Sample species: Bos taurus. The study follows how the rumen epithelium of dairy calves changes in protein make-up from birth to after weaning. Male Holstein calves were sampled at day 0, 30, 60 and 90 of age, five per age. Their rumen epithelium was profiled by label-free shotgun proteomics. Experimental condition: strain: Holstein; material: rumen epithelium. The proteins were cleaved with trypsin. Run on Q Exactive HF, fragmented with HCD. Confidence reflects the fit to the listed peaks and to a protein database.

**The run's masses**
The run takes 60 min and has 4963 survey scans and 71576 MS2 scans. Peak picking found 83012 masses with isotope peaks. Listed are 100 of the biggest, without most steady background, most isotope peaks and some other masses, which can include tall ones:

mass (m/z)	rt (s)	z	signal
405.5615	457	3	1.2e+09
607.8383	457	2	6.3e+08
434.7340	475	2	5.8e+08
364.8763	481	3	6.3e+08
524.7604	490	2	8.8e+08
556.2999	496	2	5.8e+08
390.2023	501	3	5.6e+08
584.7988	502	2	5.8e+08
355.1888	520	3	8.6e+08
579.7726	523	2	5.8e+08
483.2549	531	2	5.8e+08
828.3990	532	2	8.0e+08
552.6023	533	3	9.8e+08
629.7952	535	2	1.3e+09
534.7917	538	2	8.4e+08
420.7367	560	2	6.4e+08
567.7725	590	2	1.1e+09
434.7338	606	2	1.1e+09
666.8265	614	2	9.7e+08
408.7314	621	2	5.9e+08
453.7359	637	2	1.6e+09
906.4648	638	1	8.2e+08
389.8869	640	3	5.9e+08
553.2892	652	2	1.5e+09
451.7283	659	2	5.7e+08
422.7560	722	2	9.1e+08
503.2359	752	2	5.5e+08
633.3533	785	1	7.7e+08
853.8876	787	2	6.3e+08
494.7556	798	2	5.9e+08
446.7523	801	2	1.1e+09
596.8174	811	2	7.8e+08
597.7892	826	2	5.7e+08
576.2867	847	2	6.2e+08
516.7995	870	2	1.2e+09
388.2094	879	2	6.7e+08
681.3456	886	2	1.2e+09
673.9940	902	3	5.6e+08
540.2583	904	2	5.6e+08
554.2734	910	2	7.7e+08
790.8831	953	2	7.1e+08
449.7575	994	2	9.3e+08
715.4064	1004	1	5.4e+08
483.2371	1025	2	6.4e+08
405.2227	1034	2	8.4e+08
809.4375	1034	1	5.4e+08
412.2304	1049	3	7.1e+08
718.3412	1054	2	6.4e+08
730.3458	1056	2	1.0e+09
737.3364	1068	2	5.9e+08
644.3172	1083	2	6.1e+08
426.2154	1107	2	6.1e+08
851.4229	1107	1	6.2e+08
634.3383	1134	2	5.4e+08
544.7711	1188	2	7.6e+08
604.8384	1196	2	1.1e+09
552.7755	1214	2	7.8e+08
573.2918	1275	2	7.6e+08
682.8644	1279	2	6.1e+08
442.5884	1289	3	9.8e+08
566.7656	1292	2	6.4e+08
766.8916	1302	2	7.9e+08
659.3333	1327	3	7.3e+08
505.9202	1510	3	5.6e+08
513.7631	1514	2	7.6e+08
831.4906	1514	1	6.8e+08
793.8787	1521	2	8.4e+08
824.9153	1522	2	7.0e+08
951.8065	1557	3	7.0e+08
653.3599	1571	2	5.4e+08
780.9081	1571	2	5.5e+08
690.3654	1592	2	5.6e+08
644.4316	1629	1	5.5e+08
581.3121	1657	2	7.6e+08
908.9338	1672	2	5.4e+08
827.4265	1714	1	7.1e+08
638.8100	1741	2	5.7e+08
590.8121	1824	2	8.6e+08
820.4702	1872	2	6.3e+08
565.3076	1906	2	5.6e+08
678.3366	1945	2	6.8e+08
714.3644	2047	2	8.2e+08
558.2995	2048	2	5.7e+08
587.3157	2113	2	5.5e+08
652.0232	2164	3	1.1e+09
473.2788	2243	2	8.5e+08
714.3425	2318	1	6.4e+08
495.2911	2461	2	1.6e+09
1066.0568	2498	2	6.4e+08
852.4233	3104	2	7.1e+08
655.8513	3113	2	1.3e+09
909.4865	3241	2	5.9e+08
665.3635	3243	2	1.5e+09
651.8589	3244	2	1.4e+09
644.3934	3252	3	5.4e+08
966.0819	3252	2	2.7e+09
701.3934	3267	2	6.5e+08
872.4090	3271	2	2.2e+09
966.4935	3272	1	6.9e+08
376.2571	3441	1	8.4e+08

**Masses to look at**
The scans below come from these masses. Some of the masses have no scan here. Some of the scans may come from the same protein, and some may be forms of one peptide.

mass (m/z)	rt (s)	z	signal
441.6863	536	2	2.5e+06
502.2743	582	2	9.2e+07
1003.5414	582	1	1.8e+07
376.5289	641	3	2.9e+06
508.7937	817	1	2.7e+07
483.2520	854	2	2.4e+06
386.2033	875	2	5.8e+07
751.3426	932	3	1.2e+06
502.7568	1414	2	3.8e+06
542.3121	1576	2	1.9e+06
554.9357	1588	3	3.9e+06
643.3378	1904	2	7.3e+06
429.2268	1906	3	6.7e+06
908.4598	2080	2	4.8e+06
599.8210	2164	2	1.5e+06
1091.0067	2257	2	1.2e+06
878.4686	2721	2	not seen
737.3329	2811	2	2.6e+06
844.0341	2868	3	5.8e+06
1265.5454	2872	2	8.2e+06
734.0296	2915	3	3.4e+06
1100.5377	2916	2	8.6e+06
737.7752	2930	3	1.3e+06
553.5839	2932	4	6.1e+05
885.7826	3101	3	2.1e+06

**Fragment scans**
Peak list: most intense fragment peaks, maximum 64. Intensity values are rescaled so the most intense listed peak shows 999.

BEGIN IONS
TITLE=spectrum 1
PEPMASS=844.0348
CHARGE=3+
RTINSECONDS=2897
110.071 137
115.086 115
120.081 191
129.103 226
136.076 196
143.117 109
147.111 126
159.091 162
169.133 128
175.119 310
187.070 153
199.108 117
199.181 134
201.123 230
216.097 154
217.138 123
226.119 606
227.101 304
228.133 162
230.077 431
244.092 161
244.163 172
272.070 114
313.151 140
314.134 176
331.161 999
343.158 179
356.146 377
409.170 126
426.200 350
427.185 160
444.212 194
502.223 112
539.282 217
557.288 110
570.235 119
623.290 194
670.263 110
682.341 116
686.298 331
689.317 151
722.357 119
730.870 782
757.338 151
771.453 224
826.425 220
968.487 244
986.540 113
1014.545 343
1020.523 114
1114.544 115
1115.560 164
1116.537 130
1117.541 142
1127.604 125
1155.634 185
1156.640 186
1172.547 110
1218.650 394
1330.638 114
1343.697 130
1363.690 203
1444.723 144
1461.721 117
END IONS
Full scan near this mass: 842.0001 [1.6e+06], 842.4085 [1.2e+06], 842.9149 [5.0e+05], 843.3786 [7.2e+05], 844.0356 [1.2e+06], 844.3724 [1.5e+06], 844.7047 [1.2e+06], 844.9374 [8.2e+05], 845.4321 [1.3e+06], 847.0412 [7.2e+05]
Best hit: DNLTLWTADNAGEEGGEAPEEPQS
Confidence: highly likely
Not ruled out: none found
Protein: 14-3-3 protein sigma (SFN, Q0VC36)
Matched peaks:
m/z 159.091: Imm-W
m/z 216.097: y2-H2O
m/z 230.077: b2
m/z 244.092: int EGG
m/z 313.151: y3-H2O
m/z 314.134: y3-NH3
m/z 331.161: y3
m/z 343.158: b3
m/z 356.146: int PEE
m/z 426.200: b4-H2O
m/z 427.185: b4-NH3
m/z 444.212: b4
m/z 539.282: b5-H2O
m/z 557.288: b5
m/z 686.298: y6
m/z 757.338: y7

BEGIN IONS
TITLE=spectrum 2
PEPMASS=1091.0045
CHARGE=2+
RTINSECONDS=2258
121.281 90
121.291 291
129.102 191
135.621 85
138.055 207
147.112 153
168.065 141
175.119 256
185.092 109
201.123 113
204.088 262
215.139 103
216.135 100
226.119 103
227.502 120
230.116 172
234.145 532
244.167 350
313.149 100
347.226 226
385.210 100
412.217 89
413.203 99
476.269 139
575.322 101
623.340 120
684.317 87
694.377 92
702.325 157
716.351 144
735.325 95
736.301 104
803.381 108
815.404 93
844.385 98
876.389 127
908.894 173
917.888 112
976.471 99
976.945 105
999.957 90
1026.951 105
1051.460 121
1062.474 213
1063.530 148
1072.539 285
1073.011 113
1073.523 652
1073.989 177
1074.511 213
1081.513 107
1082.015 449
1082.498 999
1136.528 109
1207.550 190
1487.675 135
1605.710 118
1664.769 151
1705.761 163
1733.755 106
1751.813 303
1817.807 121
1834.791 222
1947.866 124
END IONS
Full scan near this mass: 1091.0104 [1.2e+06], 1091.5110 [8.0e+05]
Best hit: QTTVSNSQQAYQEAFEISK + a sodium ion in place of a proton (+21.982 Da) (site open)
Confidence: highly likely
Not ruled out: none found
Protein: 14-3-3 protein beta/alpha (YWHAB, P68250)
Matched peaks:
m/z 129.102: y1-H2O
m/z 147.112: y1
m/z 201.123: int TV
m/z 216.135: y2-H2O
m/z 230.116: b2
m/z 234.145: y2
m/z 313.149: b3-H2O
m/z 347.226: y3
m/z 412.217: b4-H2O
m/z 413.203: b4-NH3
m/z 476.269: y4
m/z 623.340: y5
m/z 694.377: y6
m/z 876.389: y15^2+
m/z 976.471: y17^2+
m/z 1082.015: parent-H2O^2+
m/z 1082.498: parent-NH3^2+
m/z 1136.528: y9
m/z 1207.550: y10
m/z 1664.769: y14
m/z 1705.761: b15
m/z 1733.755: y15-H2O
m/z 1751.813: y15
m/z 1834.791: b16
m/z 1947.866: b17

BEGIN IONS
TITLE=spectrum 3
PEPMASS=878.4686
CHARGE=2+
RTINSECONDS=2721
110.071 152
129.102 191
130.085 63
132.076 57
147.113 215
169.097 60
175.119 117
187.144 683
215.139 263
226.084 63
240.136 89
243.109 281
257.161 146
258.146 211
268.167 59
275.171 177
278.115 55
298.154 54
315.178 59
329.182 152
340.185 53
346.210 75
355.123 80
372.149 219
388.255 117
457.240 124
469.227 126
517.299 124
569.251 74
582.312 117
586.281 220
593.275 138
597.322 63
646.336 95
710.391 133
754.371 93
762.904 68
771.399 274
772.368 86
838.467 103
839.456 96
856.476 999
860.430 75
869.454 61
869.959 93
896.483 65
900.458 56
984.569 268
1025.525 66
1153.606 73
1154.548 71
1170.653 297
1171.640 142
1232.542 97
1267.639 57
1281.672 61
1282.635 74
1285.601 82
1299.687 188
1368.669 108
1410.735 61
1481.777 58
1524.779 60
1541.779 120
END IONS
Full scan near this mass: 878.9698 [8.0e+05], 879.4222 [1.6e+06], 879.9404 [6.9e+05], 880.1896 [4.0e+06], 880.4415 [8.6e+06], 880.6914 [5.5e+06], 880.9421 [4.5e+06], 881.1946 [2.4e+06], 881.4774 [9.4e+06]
Best hit: QVTQEEGQQLARQLK
Confidence: more likely than not
Not ruled out: QVTQEEGQQLARLQK (less likely)
Protein: RAS related 2 (RRAS2, A5PKL2), if the peptide is right
Matched peaks (best match):
m/z 129.102: y1-H2O
m/z 130.085: y1-NH3
m/z 147.113: y1
m/z 329.182: b3
m/z 388.255: y3
m/z 457.240: b4
m/z 569.251: b5-NH3
m/z 586.281: b5
m/z 869.454: parent-H2O^2+
m/z 869.959: parent-NH3^2+
m/z 1170.653: y10
m/z 1281.672: y11-H2O
m/z 1299.687: y11
m/z 1368.669: b12
m/z 1410.735: y12-NH3

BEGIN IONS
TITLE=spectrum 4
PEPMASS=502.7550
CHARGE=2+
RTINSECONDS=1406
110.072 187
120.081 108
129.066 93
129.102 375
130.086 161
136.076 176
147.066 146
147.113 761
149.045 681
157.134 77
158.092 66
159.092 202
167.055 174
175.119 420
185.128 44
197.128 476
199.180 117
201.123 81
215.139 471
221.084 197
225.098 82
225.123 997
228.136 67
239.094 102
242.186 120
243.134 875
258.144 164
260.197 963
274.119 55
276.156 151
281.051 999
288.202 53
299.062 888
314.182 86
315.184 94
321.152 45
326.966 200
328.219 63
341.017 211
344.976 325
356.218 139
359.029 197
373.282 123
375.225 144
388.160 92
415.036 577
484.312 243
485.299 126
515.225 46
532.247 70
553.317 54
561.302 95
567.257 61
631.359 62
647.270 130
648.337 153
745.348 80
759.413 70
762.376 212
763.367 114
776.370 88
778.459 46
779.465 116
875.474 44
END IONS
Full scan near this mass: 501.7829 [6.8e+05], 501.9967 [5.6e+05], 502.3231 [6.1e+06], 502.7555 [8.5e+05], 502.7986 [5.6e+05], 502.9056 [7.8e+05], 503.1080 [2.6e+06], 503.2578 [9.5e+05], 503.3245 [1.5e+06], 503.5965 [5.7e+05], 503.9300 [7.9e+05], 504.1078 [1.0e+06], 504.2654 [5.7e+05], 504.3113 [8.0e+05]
Best hit: EINSWVEK
Confidence: almost certain
Not ruled out: none found
Protein: Serpin B10 (SERPINB10, A5PJK0)
Matched peaks:
m/z 129.102: y1-H2O
m/z 130.086: y1-NH3
m/z 147.113: y1
m/z 159.092: Imm-W
m/z 215.139: a2
m/z 225.123: b2-H2O
m/z 243.134: b2
m/z 258.144: y2-H2O
m/z 276.156: y2
m/z 375.225: y3
m/z 388.160: int NSW
m/z 561.302: y4
m/z 648.337: y5
m/z 745.348: y6-NH3
m/z 762.376: y6

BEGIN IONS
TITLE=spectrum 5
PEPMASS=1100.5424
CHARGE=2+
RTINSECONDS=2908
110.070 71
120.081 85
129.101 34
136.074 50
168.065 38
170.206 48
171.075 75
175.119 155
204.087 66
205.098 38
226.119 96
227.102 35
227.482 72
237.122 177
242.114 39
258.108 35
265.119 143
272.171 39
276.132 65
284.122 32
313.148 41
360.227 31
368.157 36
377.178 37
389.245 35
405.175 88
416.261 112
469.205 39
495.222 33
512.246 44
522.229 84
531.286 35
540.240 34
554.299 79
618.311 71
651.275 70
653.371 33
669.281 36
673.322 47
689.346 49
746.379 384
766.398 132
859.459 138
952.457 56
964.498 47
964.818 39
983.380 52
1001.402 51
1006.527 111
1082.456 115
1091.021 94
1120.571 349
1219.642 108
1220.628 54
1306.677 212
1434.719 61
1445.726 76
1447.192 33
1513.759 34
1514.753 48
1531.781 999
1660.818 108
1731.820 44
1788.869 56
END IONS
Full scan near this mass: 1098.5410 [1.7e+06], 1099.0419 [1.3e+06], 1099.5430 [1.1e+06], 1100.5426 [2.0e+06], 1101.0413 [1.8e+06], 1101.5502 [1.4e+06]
Best hit: TYFGAEPQSVNFIGASDQIR
Confidence: almost certain
Not ruled out: none found
Protein: Serpin B10 (SERPINB10, A5PJK0)
Matched peaks:
m/z 120.081: Imm-F
m/z 136.074: Imm-Y
m/z 175.119: y1
m/z 205.098: int FG
m/z 226.119: int PQ
m/z 227.102: int EP
m/z 237.122: a2
m/z 258.108: int GAE
m/z 265.119: b2
m/z 276.132: int FGA
m/z 313.148: int PQS
m/z 368.157: int YFG
m/z 405.175: int FGAE
m/z 416.261: y3
m/z 469.205: b4
m/z 512.246: a5
m/z 522.229: b5-H2O
m/z 531.286: y4
m/z 540.240: b5
m/z 618.311: y5
m/z 651.275: b6-H2O
m/z 669.281: b6
m/z 689.346: y6
m/z 746.379: y7
m/z 766.398: y14^2+
m/z 859.459: y8
m/z 1006.527: y9
m/z 1120.571: y10
m/z 1219.642: y11
m/z 1306.677: y12
m/z 1434.719: y13
m/z 1513.759: y14-H2O
m/z 1514.753: y14-NH3
m/z 1531.781: y14
m/z 1660.818: y15
m/z 1788.869: y17

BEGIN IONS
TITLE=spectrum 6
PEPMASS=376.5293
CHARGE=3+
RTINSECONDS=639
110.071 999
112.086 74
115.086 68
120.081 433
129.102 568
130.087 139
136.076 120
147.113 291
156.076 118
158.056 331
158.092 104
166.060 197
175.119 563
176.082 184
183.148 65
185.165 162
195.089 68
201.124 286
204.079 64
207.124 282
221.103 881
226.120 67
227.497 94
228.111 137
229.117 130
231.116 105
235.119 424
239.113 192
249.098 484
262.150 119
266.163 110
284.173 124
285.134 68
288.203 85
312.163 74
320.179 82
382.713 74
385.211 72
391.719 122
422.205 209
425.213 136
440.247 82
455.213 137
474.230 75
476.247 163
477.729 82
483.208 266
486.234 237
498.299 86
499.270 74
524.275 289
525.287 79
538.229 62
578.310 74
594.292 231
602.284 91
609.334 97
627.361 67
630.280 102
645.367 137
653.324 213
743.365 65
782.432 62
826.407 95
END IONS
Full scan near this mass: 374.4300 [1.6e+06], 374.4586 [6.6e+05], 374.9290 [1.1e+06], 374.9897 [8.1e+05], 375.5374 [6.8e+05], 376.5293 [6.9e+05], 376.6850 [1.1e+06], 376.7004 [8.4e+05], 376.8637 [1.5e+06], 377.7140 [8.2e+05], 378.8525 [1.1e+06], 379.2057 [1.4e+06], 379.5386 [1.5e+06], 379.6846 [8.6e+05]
Best hit: [Gln->pyro-Glu]-QHPHFLTHK
Confidence: almost certain
Not ruled out: none found
Protein: Unconventional myosin-Ic (MYO1C, Q27966)
Matched peaks:
m/z 110.071: Imm-H
m/z 120.081: Imm-F
m/z 129.102: y1-H2O
m/z 130.087: y1-NH3
m/z 147.113: y1
m/z 221.103: a2
m/z 249.098: b2
m/z 266.163: y2-H2O
m/z 284.173: y2
m/z 382.713: y6-H2O^2+
m/z 391.719: y6^2+
m/z 440.247: y7^2+
m/z 455.213: a4
m/z 483.208: b4
m/z 498.299: y4
m/z 499.270: int HFLT
m/z 602.284: a5
m/z 627.361: y5-H2O
m/z 630.280: b5
m/z 645.367: y5
m/z 743.365: b6
m/z 782.432: y6
m/z 826.407: b7-H2O

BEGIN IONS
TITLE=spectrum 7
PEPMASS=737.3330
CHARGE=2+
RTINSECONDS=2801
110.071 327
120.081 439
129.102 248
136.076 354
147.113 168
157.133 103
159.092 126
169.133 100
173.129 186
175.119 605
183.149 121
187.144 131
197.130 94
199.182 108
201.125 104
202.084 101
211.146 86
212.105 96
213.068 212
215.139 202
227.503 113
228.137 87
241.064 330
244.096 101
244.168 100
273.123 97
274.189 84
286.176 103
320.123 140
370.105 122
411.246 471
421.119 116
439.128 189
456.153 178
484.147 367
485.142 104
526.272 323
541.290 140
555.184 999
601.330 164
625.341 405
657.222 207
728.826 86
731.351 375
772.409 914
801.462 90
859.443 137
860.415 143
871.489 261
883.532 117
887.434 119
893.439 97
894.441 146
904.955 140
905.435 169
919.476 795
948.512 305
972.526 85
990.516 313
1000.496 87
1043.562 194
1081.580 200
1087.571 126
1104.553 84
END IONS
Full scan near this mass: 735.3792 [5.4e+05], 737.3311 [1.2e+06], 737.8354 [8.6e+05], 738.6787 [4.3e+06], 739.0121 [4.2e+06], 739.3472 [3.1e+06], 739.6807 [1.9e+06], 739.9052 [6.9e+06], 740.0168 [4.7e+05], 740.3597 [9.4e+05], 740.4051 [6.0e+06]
Best hit: C[Pyro-carbamidomethyl]PENAFFVDHVR
Confidence: more likely than not
Not ruled out: none found
Protein: Unconventional myosin-Ic (MYO1C, Q27966), if the peptide is right
Matched peaks:
m/z 110.071: Imm-H
m/z 120.081: Imm-F
m/z 175.119: y1
m/z 213.068: a2
m/z 241.064: b2
m/z 274.189: y2
m/z 370.105: b3
m/z 411.246: y3
m/z 456.153: a4
m/z 484.147: b4
m/z 526.272: y4
m/z 555.184: b5
m/z 625.341: y5
m/z 728.826: parent-NH3^2+
m/z 772.409: y6
m/z 919.476: y7
m/z 990.516: y8
m/z 1104.553: y9

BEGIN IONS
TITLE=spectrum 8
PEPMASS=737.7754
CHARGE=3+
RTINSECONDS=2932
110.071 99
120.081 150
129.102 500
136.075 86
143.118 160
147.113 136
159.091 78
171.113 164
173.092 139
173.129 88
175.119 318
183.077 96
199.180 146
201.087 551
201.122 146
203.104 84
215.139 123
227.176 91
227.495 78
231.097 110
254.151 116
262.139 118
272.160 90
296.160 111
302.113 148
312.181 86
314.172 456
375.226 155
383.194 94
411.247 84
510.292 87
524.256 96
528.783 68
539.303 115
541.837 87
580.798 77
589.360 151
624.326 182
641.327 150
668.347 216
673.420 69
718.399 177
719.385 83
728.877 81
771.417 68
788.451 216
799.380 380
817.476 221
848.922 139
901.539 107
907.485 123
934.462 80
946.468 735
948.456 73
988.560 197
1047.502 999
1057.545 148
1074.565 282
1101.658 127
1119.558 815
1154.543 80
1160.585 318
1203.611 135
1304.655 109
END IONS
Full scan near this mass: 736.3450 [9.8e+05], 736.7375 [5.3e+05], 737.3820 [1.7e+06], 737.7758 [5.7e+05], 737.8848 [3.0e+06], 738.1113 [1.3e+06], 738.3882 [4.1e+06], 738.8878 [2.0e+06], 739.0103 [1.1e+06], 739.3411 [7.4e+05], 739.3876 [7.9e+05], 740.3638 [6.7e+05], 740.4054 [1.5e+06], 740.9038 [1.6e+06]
Best hit: KVAGMAKPTLIISLN[Deamidated]GGVVTIK
Confidence: highly likely
Not ruled out: none found
Protein: Fatty acid-binding protein, adipocyte (FABP4, P48035)
Matched peaks:
m/z 129.102: y1-H2O
m/z 147.113: y1
m/z 673.420: y7
m/z 771.417: y8-NH3
m/z 788.451: y8
m/z 901.539: y9
m/z 988.560: y10
m/z 1101.658: y11

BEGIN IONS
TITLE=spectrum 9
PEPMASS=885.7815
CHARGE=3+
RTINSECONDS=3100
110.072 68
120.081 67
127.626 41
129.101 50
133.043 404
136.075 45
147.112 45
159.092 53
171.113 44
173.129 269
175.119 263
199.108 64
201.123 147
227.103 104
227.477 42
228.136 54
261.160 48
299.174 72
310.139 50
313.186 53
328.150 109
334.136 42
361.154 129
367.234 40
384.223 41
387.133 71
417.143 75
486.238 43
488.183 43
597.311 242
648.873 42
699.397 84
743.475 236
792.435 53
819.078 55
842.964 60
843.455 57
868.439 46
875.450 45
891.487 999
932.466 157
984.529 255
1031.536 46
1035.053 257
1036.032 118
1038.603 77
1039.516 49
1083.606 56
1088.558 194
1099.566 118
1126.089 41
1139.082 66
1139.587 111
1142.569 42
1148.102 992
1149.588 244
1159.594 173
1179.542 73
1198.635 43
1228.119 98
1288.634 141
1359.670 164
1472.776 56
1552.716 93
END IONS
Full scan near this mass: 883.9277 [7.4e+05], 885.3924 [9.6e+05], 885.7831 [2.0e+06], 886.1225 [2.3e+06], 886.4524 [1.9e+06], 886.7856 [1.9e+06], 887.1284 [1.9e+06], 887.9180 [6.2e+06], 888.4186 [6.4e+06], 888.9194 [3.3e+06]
Best hit: SLC[Carbamidomethyl]PETWPTWTGRPQDGVTVLVR
Confidence: almost certain
Not ruled out: none found
Protein: Unconventional myosin-Ic (MYO1C, Q27966)
Matched peaks:
m/z 133.043: Imm-C(cam)
m/z 159.092: Imm-W
m/z 171.113: int PT-CO
m/z 173.129: a2
m/z 175.119: y1
m/z 199.108: int PT
m/z 201.123: b2
m/z 227.103: int PE
m/z 310.139: int PET-H2O
m/z 328.150: int PET
m/z 361.154: b3
m/z 387.133: int C[Carbamidomethyl]PE
m/z 486.238: int TWPT
m/z 488.183: int C[Carbamidomethyl]PET
m/z 648.873: y12^2+
m/z 699.397: y13^2+
m/z 743.475: y7
m/z 792.435: y14^2+
m/z 819.078: y21^3+
m/z 842.964: y15^2+
m/z 891.487: y16^2+
m/z 984.529: y17^2+
m/z 1035.053: y18^2+
m/z 1083.606: y10
m/z 1099.566: y19^2+
m/z 1139.082: y20-H2O^2+
m/z 1139.587: y20-NH3^2+
m/z 1148.102: y20^2+
m/z 1228.119: y21^2+

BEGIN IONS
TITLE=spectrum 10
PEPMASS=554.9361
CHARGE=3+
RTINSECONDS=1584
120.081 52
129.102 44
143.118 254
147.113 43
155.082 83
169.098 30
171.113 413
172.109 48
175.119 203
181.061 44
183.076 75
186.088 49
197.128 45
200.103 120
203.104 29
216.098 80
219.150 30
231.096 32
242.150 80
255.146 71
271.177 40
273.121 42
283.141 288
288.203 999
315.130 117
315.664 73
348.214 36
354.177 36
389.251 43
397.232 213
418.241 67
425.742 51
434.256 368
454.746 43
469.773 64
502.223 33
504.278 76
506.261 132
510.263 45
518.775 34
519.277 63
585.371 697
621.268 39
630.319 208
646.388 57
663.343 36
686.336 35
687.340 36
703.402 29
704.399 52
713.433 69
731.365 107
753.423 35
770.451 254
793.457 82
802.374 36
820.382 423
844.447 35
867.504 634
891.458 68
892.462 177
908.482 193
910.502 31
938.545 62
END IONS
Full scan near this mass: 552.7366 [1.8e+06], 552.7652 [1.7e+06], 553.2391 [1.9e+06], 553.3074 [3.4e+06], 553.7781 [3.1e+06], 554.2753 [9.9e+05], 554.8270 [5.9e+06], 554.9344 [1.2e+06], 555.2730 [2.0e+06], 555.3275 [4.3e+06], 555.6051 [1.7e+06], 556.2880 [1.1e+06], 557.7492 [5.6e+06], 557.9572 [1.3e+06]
Best hit: LGQEFDEITPDDRK
Confidence: highly likely
Not ruled out: none found
Protein: Fatty acid-binding protein, adipocyte (FABP4, P48035)
Matched peaks:
m/z 120.081: Imm-F
m/z 129.102: y1-H2O
m/z 143.118: a2
m/z 147.113: y1
m/z 171.113: b2
m/z 271.177: a3
m/z 315.664: y5^2+
m/z 418.241: y3
m/z 630.319: y5
m/z 731.365: y6
m/z 844.447: y7
Further peaks fit a co-eluting peptide: GLAPGQPVTLR/2 at m/z 554.83, with y1 175.119, b3 242.150, y2 288.203, y3 389.251, y5 585.371, y6 713.433, y7 770.451, y8 867.504, y9 938.545

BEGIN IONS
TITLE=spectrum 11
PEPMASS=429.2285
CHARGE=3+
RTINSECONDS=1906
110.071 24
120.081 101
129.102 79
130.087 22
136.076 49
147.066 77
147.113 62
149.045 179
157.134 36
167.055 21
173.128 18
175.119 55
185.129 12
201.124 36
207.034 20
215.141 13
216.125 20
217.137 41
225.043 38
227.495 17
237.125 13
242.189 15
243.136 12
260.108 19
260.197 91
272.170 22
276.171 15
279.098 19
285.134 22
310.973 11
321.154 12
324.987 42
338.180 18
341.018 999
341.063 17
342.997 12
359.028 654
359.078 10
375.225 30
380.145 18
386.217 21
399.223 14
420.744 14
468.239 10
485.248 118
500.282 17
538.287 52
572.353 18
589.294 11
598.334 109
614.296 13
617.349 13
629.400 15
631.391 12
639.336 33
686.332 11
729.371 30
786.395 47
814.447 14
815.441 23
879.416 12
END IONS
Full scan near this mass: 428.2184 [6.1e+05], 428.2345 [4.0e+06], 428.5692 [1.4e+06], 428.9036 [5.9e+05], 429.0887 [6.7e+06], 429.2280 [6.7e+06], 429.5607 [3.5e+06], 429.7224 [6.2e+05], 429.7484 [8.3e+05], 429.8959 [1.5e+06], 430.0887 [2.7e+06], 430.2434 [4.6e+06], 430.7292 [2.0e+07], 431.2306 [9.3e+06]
Best hit: FKLEETYDLK
Confidence: highly likely
Not ruled out: none found
Protein: Serpin B10 (SERPINB10, A5PJK0)
Matched peaks:
m/z 120.081: Imm-F
m/z 129.102: y1-H2O
m/z 130.087: y1-NH3
m/z 136.076: Imm-Y
m/z 147.113: y1
m/z 242.189: y2-H2O
m/z 260.197: y2
m/z 276.171: b2
m/z 375.225: y3
m/z 538.287: y4
m/z 639.336: y5
m/z 879.416: y7-H2O
Further peaks fit a co-eluting peptide: AGMIFYR/2 at m/z 429.22, with y1 175.119, b3 260.108, y2 338.180, y3 485.248, y4 598.334, y5 729.371, y6 786.395

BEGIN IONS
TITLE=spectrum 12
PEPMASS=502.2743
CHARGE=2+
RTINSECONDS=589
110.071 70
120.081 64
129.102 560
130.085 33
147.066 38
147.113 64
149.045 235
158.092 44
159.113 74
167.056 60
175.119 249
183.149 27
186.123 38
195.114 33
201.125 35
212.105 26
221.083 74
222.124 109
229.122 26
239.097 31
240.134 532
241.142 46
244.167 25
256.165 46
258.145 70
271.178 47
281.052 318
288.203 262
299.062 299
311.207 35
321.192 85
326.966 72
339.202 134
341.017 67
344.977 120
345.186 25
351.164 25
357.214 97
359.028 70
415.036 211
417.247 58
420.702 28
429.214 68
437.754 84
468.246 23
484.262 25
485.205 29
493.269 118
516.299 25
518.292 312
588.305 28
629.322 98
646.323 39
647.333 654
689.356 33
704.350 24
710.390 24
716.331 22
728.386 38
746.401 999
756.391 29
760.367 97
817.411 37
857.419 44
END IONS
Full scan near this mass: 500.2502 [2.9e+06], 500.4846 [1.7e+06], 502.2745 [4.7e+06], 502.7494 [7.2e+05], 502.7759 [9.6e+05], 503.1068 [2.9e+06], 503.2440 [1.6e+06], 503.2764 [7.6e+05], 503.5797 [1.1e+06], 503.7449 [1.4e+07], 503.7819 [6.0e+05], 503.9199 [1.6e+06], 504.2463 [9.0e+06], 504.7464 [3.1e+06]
Best hit: EKVETELR
Confidence: almost certain
Not ruled out: none found
Protein: 14-3-3 protein sigma (SFN, Q0VC36)
Matched peaks:
m/z 158.092: y1-NH3
m/z 175.119: y1
m/z 240.134: b2-H2O
m/z 258.145: b2
m/z 271.178: y2-NH3
m/z 288.203: y2
m/z 339.202: b3-H2O
m/z 357.214: b3
m/z 417.247: y3
m/z 437.754: y7^2+
m/z 468.246: b4-H2O
m/z 493.269: parent-H2O^2+
m/z 518.292: y4
m/z 629.322: y5-H2O
m/z 647.333: y5
m/z 746.401: y6

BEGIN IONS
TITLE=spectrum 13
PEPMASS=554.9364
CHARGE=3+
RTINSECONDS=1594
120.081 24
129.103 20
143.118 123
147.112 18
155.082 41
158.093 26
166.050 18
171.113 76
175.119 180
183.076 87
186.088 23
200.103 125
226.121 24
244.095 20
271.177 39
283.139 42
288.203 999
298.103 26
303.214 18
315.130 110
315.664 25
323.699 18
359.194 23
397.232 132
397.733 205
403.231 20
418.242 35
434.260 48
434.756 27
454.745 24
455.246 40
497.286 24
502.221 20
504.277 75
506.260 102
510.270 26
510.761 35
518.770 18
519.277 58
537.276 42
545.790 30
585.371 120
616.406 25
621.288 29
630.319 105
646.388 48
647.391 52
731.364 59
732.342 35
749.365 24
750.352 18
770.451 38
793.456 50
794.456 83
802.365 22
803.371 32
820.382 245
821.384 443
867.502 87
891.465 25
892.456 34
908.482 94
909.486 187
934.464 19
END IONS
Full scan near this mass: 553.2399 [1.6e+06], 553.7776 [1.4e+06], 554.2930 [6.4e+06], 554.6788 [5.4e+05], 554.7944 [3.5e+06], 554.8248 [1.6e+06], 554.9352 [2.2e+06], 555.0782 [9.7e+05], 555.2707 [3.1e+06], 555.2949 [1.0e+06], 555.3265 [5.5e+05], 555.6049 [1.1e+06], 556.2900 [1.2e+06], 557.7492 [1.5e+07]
Same precursor as scan 10 and at about the same time. Shared peaks include scan 10's b2, y1, y3, y5, y5^2+ and y6.
Best hit: LGQEFDEITPDDRK
Confidence: highly likely
Not ruled out: none found
Protein: Fatty acid-binding protein, adipocyte (FABP4, P48035)
Matched peaks:
m/z 120.081: Imm-F
m/z 129.103: y1-H2O
m/z 143.118: a2
m/z 147.112: y1
m/z 171.113: b2
m/z 271.177: a3
m/z 303.214: y2
m/z 315.664: y5^2+
m/z 418.242: y3
m/z 630.319: y5
m/z 731.364: y6

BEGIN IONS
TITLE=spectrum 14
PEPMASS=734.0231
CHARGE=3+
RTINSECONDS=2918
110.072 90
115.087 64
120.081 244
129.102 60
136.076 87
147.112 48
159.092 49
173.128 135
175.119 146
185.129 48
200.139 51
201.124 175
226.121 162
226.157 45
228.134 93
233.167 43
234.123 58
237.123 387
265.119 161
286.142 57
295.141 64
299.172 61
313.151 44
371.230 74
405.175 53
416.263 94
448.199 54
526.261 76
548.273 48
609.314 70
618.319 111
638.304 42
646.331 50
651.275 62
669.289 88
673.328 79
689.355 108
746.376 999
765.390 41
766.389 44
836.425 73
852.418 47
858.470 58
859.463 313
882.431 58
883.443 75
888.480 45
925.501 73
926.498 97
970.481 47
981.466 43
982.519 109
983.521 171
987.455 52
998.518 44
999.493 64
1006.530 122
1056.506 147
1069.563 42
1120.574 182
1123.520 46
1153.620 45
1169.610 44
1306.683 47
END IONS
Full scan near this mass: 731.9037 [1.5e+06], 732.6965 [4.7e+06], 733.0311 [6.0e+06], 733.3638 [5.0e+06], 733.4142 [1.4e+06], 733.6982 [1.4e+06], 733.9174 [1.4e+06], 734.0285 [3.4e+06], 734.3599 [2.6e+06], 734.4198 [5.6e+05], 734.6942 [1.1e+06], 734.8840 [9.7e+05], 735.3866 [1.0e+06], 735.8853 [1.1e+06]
The same neutral mass as scan 5, at another charge and at about the same time. Recurring here: that scan's y5, y6, y7, y8, y9, y10, y12 and y14^2+.
Best hit: TYFGAEPQSVNFIGASDQIR
Confidence: almost certain
Not ruled out: none found
Protein: Serpin B10 (SERPINB10, A5PJK0)
Matched peaks:
m/z 120.081: Imm-F
m/z 136.076: Imm-Y
m/z 175.119: y1
m/z 226.121: int PQ
m/z 237.123: a2
m/z 265.119: b2
m/z 295.141: int PQS-H2O
m/z 313.151: int PQS
m/z 405.175: int FGAE
m/z 416.263: y3
m/z 526.261: int PQSVN
m/z 618.319: y5
m/z 651.275: b6-H2O
m/z 669.289: b6
m/z 673.328: int PQSVNF
m/z 689.355: y6
m/z 746.376: y7
m/z 766.389: y14^2+
m/z 859.463: y8
m/z 1006.530: y9
m/z 1120.574: y10
m/z 1306.683: y12

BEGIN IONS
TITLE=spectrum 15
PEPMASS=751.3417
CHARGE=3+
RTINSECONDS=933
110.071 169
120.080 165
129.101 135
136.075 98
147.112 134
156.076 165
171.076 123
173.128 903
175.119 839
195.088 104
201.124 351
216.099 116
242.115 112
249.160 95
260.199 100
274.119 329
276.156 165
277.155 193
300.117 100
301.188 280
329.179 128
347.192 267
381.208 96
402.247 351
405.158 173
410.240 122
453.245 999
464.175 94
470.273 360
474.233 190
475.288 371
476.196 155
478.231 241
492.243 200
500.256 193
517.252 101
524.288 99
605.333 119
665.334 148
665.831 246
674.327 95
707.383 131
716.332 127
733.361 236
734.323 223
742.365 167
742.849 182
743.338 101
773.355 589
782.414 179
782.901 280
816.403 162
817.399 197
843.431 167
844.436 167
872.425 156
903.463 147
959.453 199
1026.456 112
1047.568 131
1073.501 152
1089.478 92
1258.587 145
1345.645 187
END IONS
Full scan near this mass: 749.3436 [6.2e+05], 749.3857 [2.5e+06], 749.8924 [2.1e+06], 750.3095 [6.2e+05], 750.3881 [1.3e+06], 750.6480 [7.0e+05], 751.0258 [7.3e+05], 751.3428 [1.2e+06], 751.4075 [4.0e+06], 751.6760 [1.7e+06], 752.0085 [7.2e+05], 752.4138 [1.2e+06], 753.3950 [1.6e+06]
Best hit: TVFNSETQSGQNSVGTDTSHR
Confidence: highly likely
Not ruled out: none found
Protein: Target of myb1 membrane trafficking protein (TOM1, A0A3Q1MAL1)
Matched peaks:
m/z 110.071: Imm-H
m/z 120.080: Imm-F
m/z 173.128: a2
m/z 175.119: y1
m/z 201.124: b2
m/z 500.256: y4
m/z 716.332: y6
m/z 773.355: y7
m/z 872.425: y8
m/z 959.453: y9
m/z 1026.456: y19^2+
m/z 1073.501: y10
m/z 1258.587: y12

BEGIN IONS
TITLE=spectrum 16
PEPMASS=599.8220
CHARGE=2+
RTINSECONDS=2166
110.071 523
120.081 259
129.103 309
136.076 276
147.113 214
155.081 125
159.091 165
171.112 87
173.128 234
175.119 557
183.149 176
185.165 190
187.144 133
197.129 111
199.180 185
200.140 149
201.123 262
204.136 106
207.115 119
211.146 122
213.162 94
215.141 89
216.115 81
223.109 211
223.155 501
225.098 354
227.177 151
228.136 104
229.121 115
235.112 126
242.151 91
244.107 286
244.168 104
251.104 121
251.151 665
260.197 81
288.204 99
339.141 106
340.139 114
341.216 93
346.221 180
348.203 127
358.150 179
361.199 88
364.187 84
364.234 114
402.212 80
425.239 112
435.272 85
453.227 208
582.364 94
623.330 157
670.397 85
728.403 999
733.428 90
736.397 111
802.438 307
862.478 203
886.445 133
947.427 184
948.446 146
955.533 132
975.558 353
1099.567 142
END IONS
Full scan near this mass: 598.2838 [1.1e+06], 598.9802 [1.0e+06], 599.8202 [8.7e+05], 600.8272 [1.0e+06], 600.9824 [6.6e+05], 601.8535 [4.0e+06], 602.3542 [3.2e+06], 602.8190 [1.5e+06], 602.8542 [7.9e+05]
Best hit: GWNLPGTVAQR
Confidence: highly likely
Not ruled out: none found
Protein: N-acetylated-alpha-linked acidic dipeptidase 2 (NAALAD2, A0AAA9TAD7)
Matched peaks:
m/z 159.091: Imm-W
m/z 175.119: y1
m/z 216.115: a2
m/z 244.107: b2
m/z 340.139: b3-H2O
m/z 358.150: b3
m/z 453.227: b4-H2O
m/z 728.403: y7
m/z 955.533: y9

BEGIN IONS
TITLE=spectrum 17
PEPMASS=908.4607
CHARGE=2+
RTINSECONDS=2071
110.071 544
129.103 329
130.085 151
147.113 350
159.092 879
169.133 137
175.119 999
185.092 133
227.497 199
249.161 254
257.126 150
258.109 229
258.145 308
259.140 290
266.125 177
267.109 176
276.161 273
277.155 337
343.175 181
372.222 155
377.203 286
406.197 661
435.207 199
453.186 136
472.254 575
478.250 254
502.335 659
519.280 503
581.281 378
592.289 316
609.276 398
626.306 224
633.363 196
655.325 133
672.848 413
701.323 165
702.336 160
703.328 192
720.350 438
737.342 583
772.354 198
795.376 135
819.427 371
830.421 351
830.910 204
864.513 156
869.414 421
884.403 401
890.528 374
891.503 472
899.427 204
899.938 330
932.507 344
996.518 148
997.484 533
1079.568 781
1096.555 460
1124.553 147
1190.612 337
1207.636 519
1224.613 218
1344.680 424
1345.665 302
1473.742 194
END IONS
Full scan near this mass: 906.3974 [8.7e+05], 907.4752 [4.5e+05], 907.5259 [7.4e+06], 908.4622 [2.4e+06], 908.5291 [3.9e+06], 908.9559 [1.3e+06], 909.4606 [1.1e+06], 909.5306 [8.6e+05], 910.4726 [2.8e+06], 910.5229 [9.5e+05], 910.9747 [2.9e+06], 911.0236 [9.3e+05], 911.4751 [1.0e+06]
Best hit: GVWEHQFLVQNTTEK
Confidence: almost certain
Not ruled out: none found
Protein: Serpin B10 (SERPINB10, A5PJK0)
Matched peaks:
m/z 110.071: Imm-H
m/z 129.103: a2
m/z 130.085: y1-NH3
m/z 147.113: y1
m/z 159.092: Imm-W
m/z 258.145: y2-H2O
m/z 266.125: int HQ
m/z 267.109: int EH
m/z 343.175: b3
m/z 377.203: y3
m/z 453.186: int WEH
m/z 478.250: y4
m/z 581.281: a5
m/z 592.289: y5
m/z 609.276: b5
m/z 672.848: y11^2+
m/z 702.336: y6-H2O
m/z 703.328: y6-NH3
m/z 720.350: y6
m/z 737.342: b6
m/z 819.427: y7
m/z 830.421: y13^2+
m/z 884.403: b7
m/z 899.938: parent-NH3^2+
m/z 932.507: y8
m/z 997.484: b8
m/z 1079.568: y9
m/z 1096.555: b9
m/z 1190.612: y10-NH3
m/z 1207.636: y10
m/z 1224.613: b10
m/z 1344.680: y11
m/z 1473.742: y12

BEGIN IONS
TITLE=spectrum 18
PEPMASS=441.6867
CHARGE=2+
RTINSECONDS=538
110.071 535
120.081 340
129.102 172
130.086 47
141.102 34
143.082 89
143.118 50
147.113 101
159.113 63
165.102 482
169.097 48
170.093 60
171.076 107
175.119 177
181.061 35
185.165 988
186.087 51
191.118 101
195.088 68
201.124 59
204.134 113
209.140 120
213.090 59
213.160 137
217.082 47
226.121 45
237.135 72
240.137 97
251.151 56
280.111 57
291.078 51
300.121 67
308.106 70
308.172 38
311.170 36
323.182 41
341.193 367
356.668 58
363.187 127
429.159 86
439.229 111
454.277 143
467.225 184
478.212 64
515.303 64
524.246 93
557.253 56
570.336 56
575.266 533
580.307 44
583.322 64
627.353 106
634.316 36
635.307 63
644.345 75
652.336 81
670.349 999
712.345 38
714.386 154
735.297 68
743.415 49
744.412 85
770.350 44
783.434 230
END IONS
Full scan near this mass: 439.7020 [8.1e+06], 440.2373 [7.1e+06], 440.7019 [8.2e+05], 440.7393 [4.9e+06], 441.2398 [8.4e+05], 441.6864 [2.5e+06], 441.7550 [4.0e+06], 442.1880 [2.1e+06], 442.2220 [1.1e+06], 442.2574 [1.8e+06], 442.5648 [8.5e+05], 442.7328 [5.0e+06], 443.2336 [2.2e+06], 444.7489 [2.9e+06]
Best hit: FC[Carbamidomethyl]PDSEK
Confidence: almost certain
Not ruled out: none found
Protein: Serpin B10 (SERPINB10, A5PJK0)
Matched peaks:
m/z 120.081: Imm-F
m/z 129.102: y1-H2O
m/z 130.086: y1-NH3
m/z 147.113: y1
m/z 280.111: a2
m/z 308.106: b2
m/z 363.187: y3
m/z 478.212: y4
m/z 557.253: y5-H2O
m/z 575.266: y5
m/z 735.297: y6
Further peaks fit a co-eluting peptide: VISELHGK/2 at m/z 441.75, with y2 204.134, b2 213.160, y3 341.193, y4 454.277, y5 583.322, y6 670.349, y7 783.434

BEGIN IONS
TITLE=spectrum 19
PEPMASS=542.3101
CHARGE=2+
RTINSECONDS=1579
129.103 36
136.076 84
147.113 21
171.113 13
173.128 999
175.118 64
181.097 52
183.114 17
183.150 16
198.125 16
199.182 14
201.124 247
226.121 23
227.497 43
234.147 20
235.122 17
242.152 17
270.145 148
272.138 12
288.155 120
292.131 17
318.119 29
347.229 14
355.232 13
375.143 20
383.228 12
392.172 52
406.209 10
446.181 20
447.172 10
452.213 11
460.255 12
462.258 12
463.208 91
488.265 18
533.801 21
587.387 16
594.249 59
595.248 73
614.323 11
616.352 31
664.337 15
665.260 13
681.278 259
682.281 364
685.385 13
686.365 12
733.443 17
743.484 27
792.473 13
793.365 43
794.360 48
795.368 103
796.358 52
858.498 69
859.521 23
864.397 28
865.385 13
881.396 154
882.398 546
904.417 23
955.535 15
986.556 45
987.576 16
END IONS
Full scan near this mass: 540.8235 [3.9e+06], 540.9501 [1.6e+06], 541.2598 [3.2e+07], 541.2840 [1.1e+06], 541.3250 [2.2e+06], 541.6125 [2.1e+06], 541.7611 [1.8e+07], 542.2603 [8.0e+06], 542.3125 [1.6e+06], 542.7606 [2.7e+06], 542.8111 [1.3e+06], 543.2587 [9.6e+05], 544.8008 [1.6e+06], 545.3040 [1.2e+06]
Best hit: PQDGVTVLVR
Confidence: about even
Not ruled out: none found
Protein: Unconventional myosin-Ic (MYO1C, Q27966), if the peptide is right
Matched peaks:
m/z 175.118: y1
m/z 198.125: a2
m/z 226.121: b2
m/z 533.801: parent-NH3^2+
m/z 587.387: y5
m/z 743.484: y7
m/z 858.498: y8
m/z 986.556: y9

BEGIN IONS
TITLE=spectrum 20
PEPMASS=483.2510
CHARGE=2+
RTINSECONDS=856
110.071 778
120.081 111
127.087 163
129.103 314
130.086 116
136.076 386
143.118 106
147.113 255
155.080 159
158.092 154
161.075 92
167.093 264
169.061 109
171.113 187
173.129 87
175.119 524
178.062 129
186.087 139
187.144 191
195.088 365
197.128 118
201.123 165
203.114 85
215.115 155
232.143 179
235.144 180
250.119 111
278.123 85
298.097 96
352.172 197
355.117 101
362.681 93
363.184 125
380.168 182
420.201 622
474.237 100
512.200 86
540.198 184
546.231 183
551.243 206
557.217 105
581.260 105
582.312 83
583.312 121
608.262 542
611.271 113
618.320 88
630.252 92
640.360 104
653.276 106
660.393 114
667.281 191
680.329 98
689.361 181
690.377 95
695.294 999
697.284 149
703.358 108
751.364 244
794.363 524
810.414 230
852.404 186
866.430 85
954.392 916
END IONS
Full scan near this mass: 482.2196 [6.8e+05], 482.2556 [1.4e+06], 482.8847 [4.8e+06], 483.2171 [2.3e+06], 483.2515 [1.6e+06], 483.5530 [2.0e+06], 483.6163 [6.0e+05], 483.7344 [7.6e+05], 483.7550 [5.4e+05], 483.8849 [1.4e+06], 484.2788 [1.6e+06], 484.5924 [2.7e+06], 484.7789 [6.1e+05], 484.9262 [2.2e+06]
Best hit: LTAVESSMK
Confidence: highly likely
Not ruled out: none found
Protein: Enhancer of mRNA-decapping protein 4 (EDC4, E1BJH1)
Matched peaks:
m/z 129.103: y1-H2O
m/z 130.086: y1-NH3
m/z 147.113: y1
m/z 187.144: a2
m/z 197.128: b2-H2O
m/z 581.260: y5
m/z 583.312: b6-H2O
m/z 680.329: y6
m/z 751.364: y7
m/z 852.404: y8
Further peaks fit a co-eluting peptide: IGQGHC[Carbamidomethyl]VSGMGMGR/3 at m/z 482.88, with b2 171.113, y1 175.119, y4 420.201, y5 551.243, y6 608.262, y7 695.294, y8 794.363, y9 954.392

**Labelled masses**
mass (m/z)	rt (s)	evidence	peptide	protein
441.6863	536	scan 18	FC[Carbamidomethyl]PDSEK	SERPINB10
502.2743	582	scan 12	EKVETELR	SFN
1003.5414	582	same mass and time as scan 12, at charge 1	EKVETELR	SFN
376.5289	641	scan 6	[Gln->pyro-Glu]-QHPHFLTHK	MYO1C
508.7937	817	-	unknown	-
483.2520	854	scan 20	LTAVESSMK	EDC4
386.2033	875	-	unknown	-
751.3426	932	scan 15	TVFNSETQSGQNSVGTDTSHR	TOM1
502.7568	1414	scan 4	EINSWVEK	SERPINB10
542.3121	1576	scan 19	PQDGVTVLVR (uncertain)	MYO1C, if the peptide is right
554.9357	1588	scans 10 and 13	LGQEFDEITPDDRK	FABP4
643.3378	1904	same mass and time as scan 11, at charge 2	FKLEETYDLK	SERPINB10
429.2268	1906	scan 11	FKLEETYDLK	SERPINB10
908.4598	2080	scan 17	GVWEHQFLVQNTTEK	SERPINB10
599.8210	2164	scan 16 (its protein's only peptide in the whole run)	GWNLPGTVAQR	NAALAD2 (rests on one peptide)
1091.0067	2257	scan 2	QTTVSNSQQAYQEAFEISK and a sodium ion in place of a proton (+21.982 Da), position not fixed by the fragments	YWHAB
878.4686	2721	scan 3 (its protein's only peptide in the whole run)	QVTQEEGQQLARQLK (uncertain)	RRAS2, if the peptide is right (rests on one peptide)
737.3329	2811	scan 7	C[Pyro-carbamidomethyl]PENAFFVDHVR (uncertain)	MYO1C, if the peptide is right
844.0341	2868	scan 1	DNLTLWTADNAGEEGGEAPEEPQS	SFN
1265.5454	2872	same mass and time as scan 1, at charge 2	DNLTLWTADNAGEEGGEAPEEPQS	SFN
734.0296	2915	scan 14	TYFGAEPQSVNFIGASDQIR	SERPINB10
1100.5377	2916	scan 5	TYFGAEPQSVNFIGASDQIR	SERPINB10
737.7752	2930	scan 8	KVAGMAKPTLIISLN[Deamidated]GGVVTIK	FABP4
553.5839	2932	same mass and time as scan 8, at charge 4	KVAGMAKPTLIISLN[Deamidated]GGVVTIK	FABP4
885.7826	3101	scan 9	SLC[Carbamidomethyl]PETWPTWTGRPQDGVTVLVR	MYO1C

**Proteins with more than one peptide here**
- Scans 1 and 12: 2 peptides of 14-3-3 protein sigma (SFN, Q0VC36). These scans cover residues 86-93 and 225-248 of its 248 residues.
- Scans 4, 5, 11, 14, 17 and 18: 5 peptides of Serpin B10 (SERPINB10, A5PJK0). These scans cover residues 68-74, 132-151, 153-160, 191-205 and 294-303 of its 397 residues.
- Scans 6 and 9: 2 peptides of Unconventional myosin-Ic (MYO1C, Q27966). These scans cover residues 519-527 and 677-699 of its 1063 residues. Scans 7 and 19 may belong here too.
- Scans 8, 10 and 13: 2 peptides of Fatty acid-binding protein, adipocyte (FABP4, P48035). These scans cover residues 32-53 and 67-80 of its 132 residues.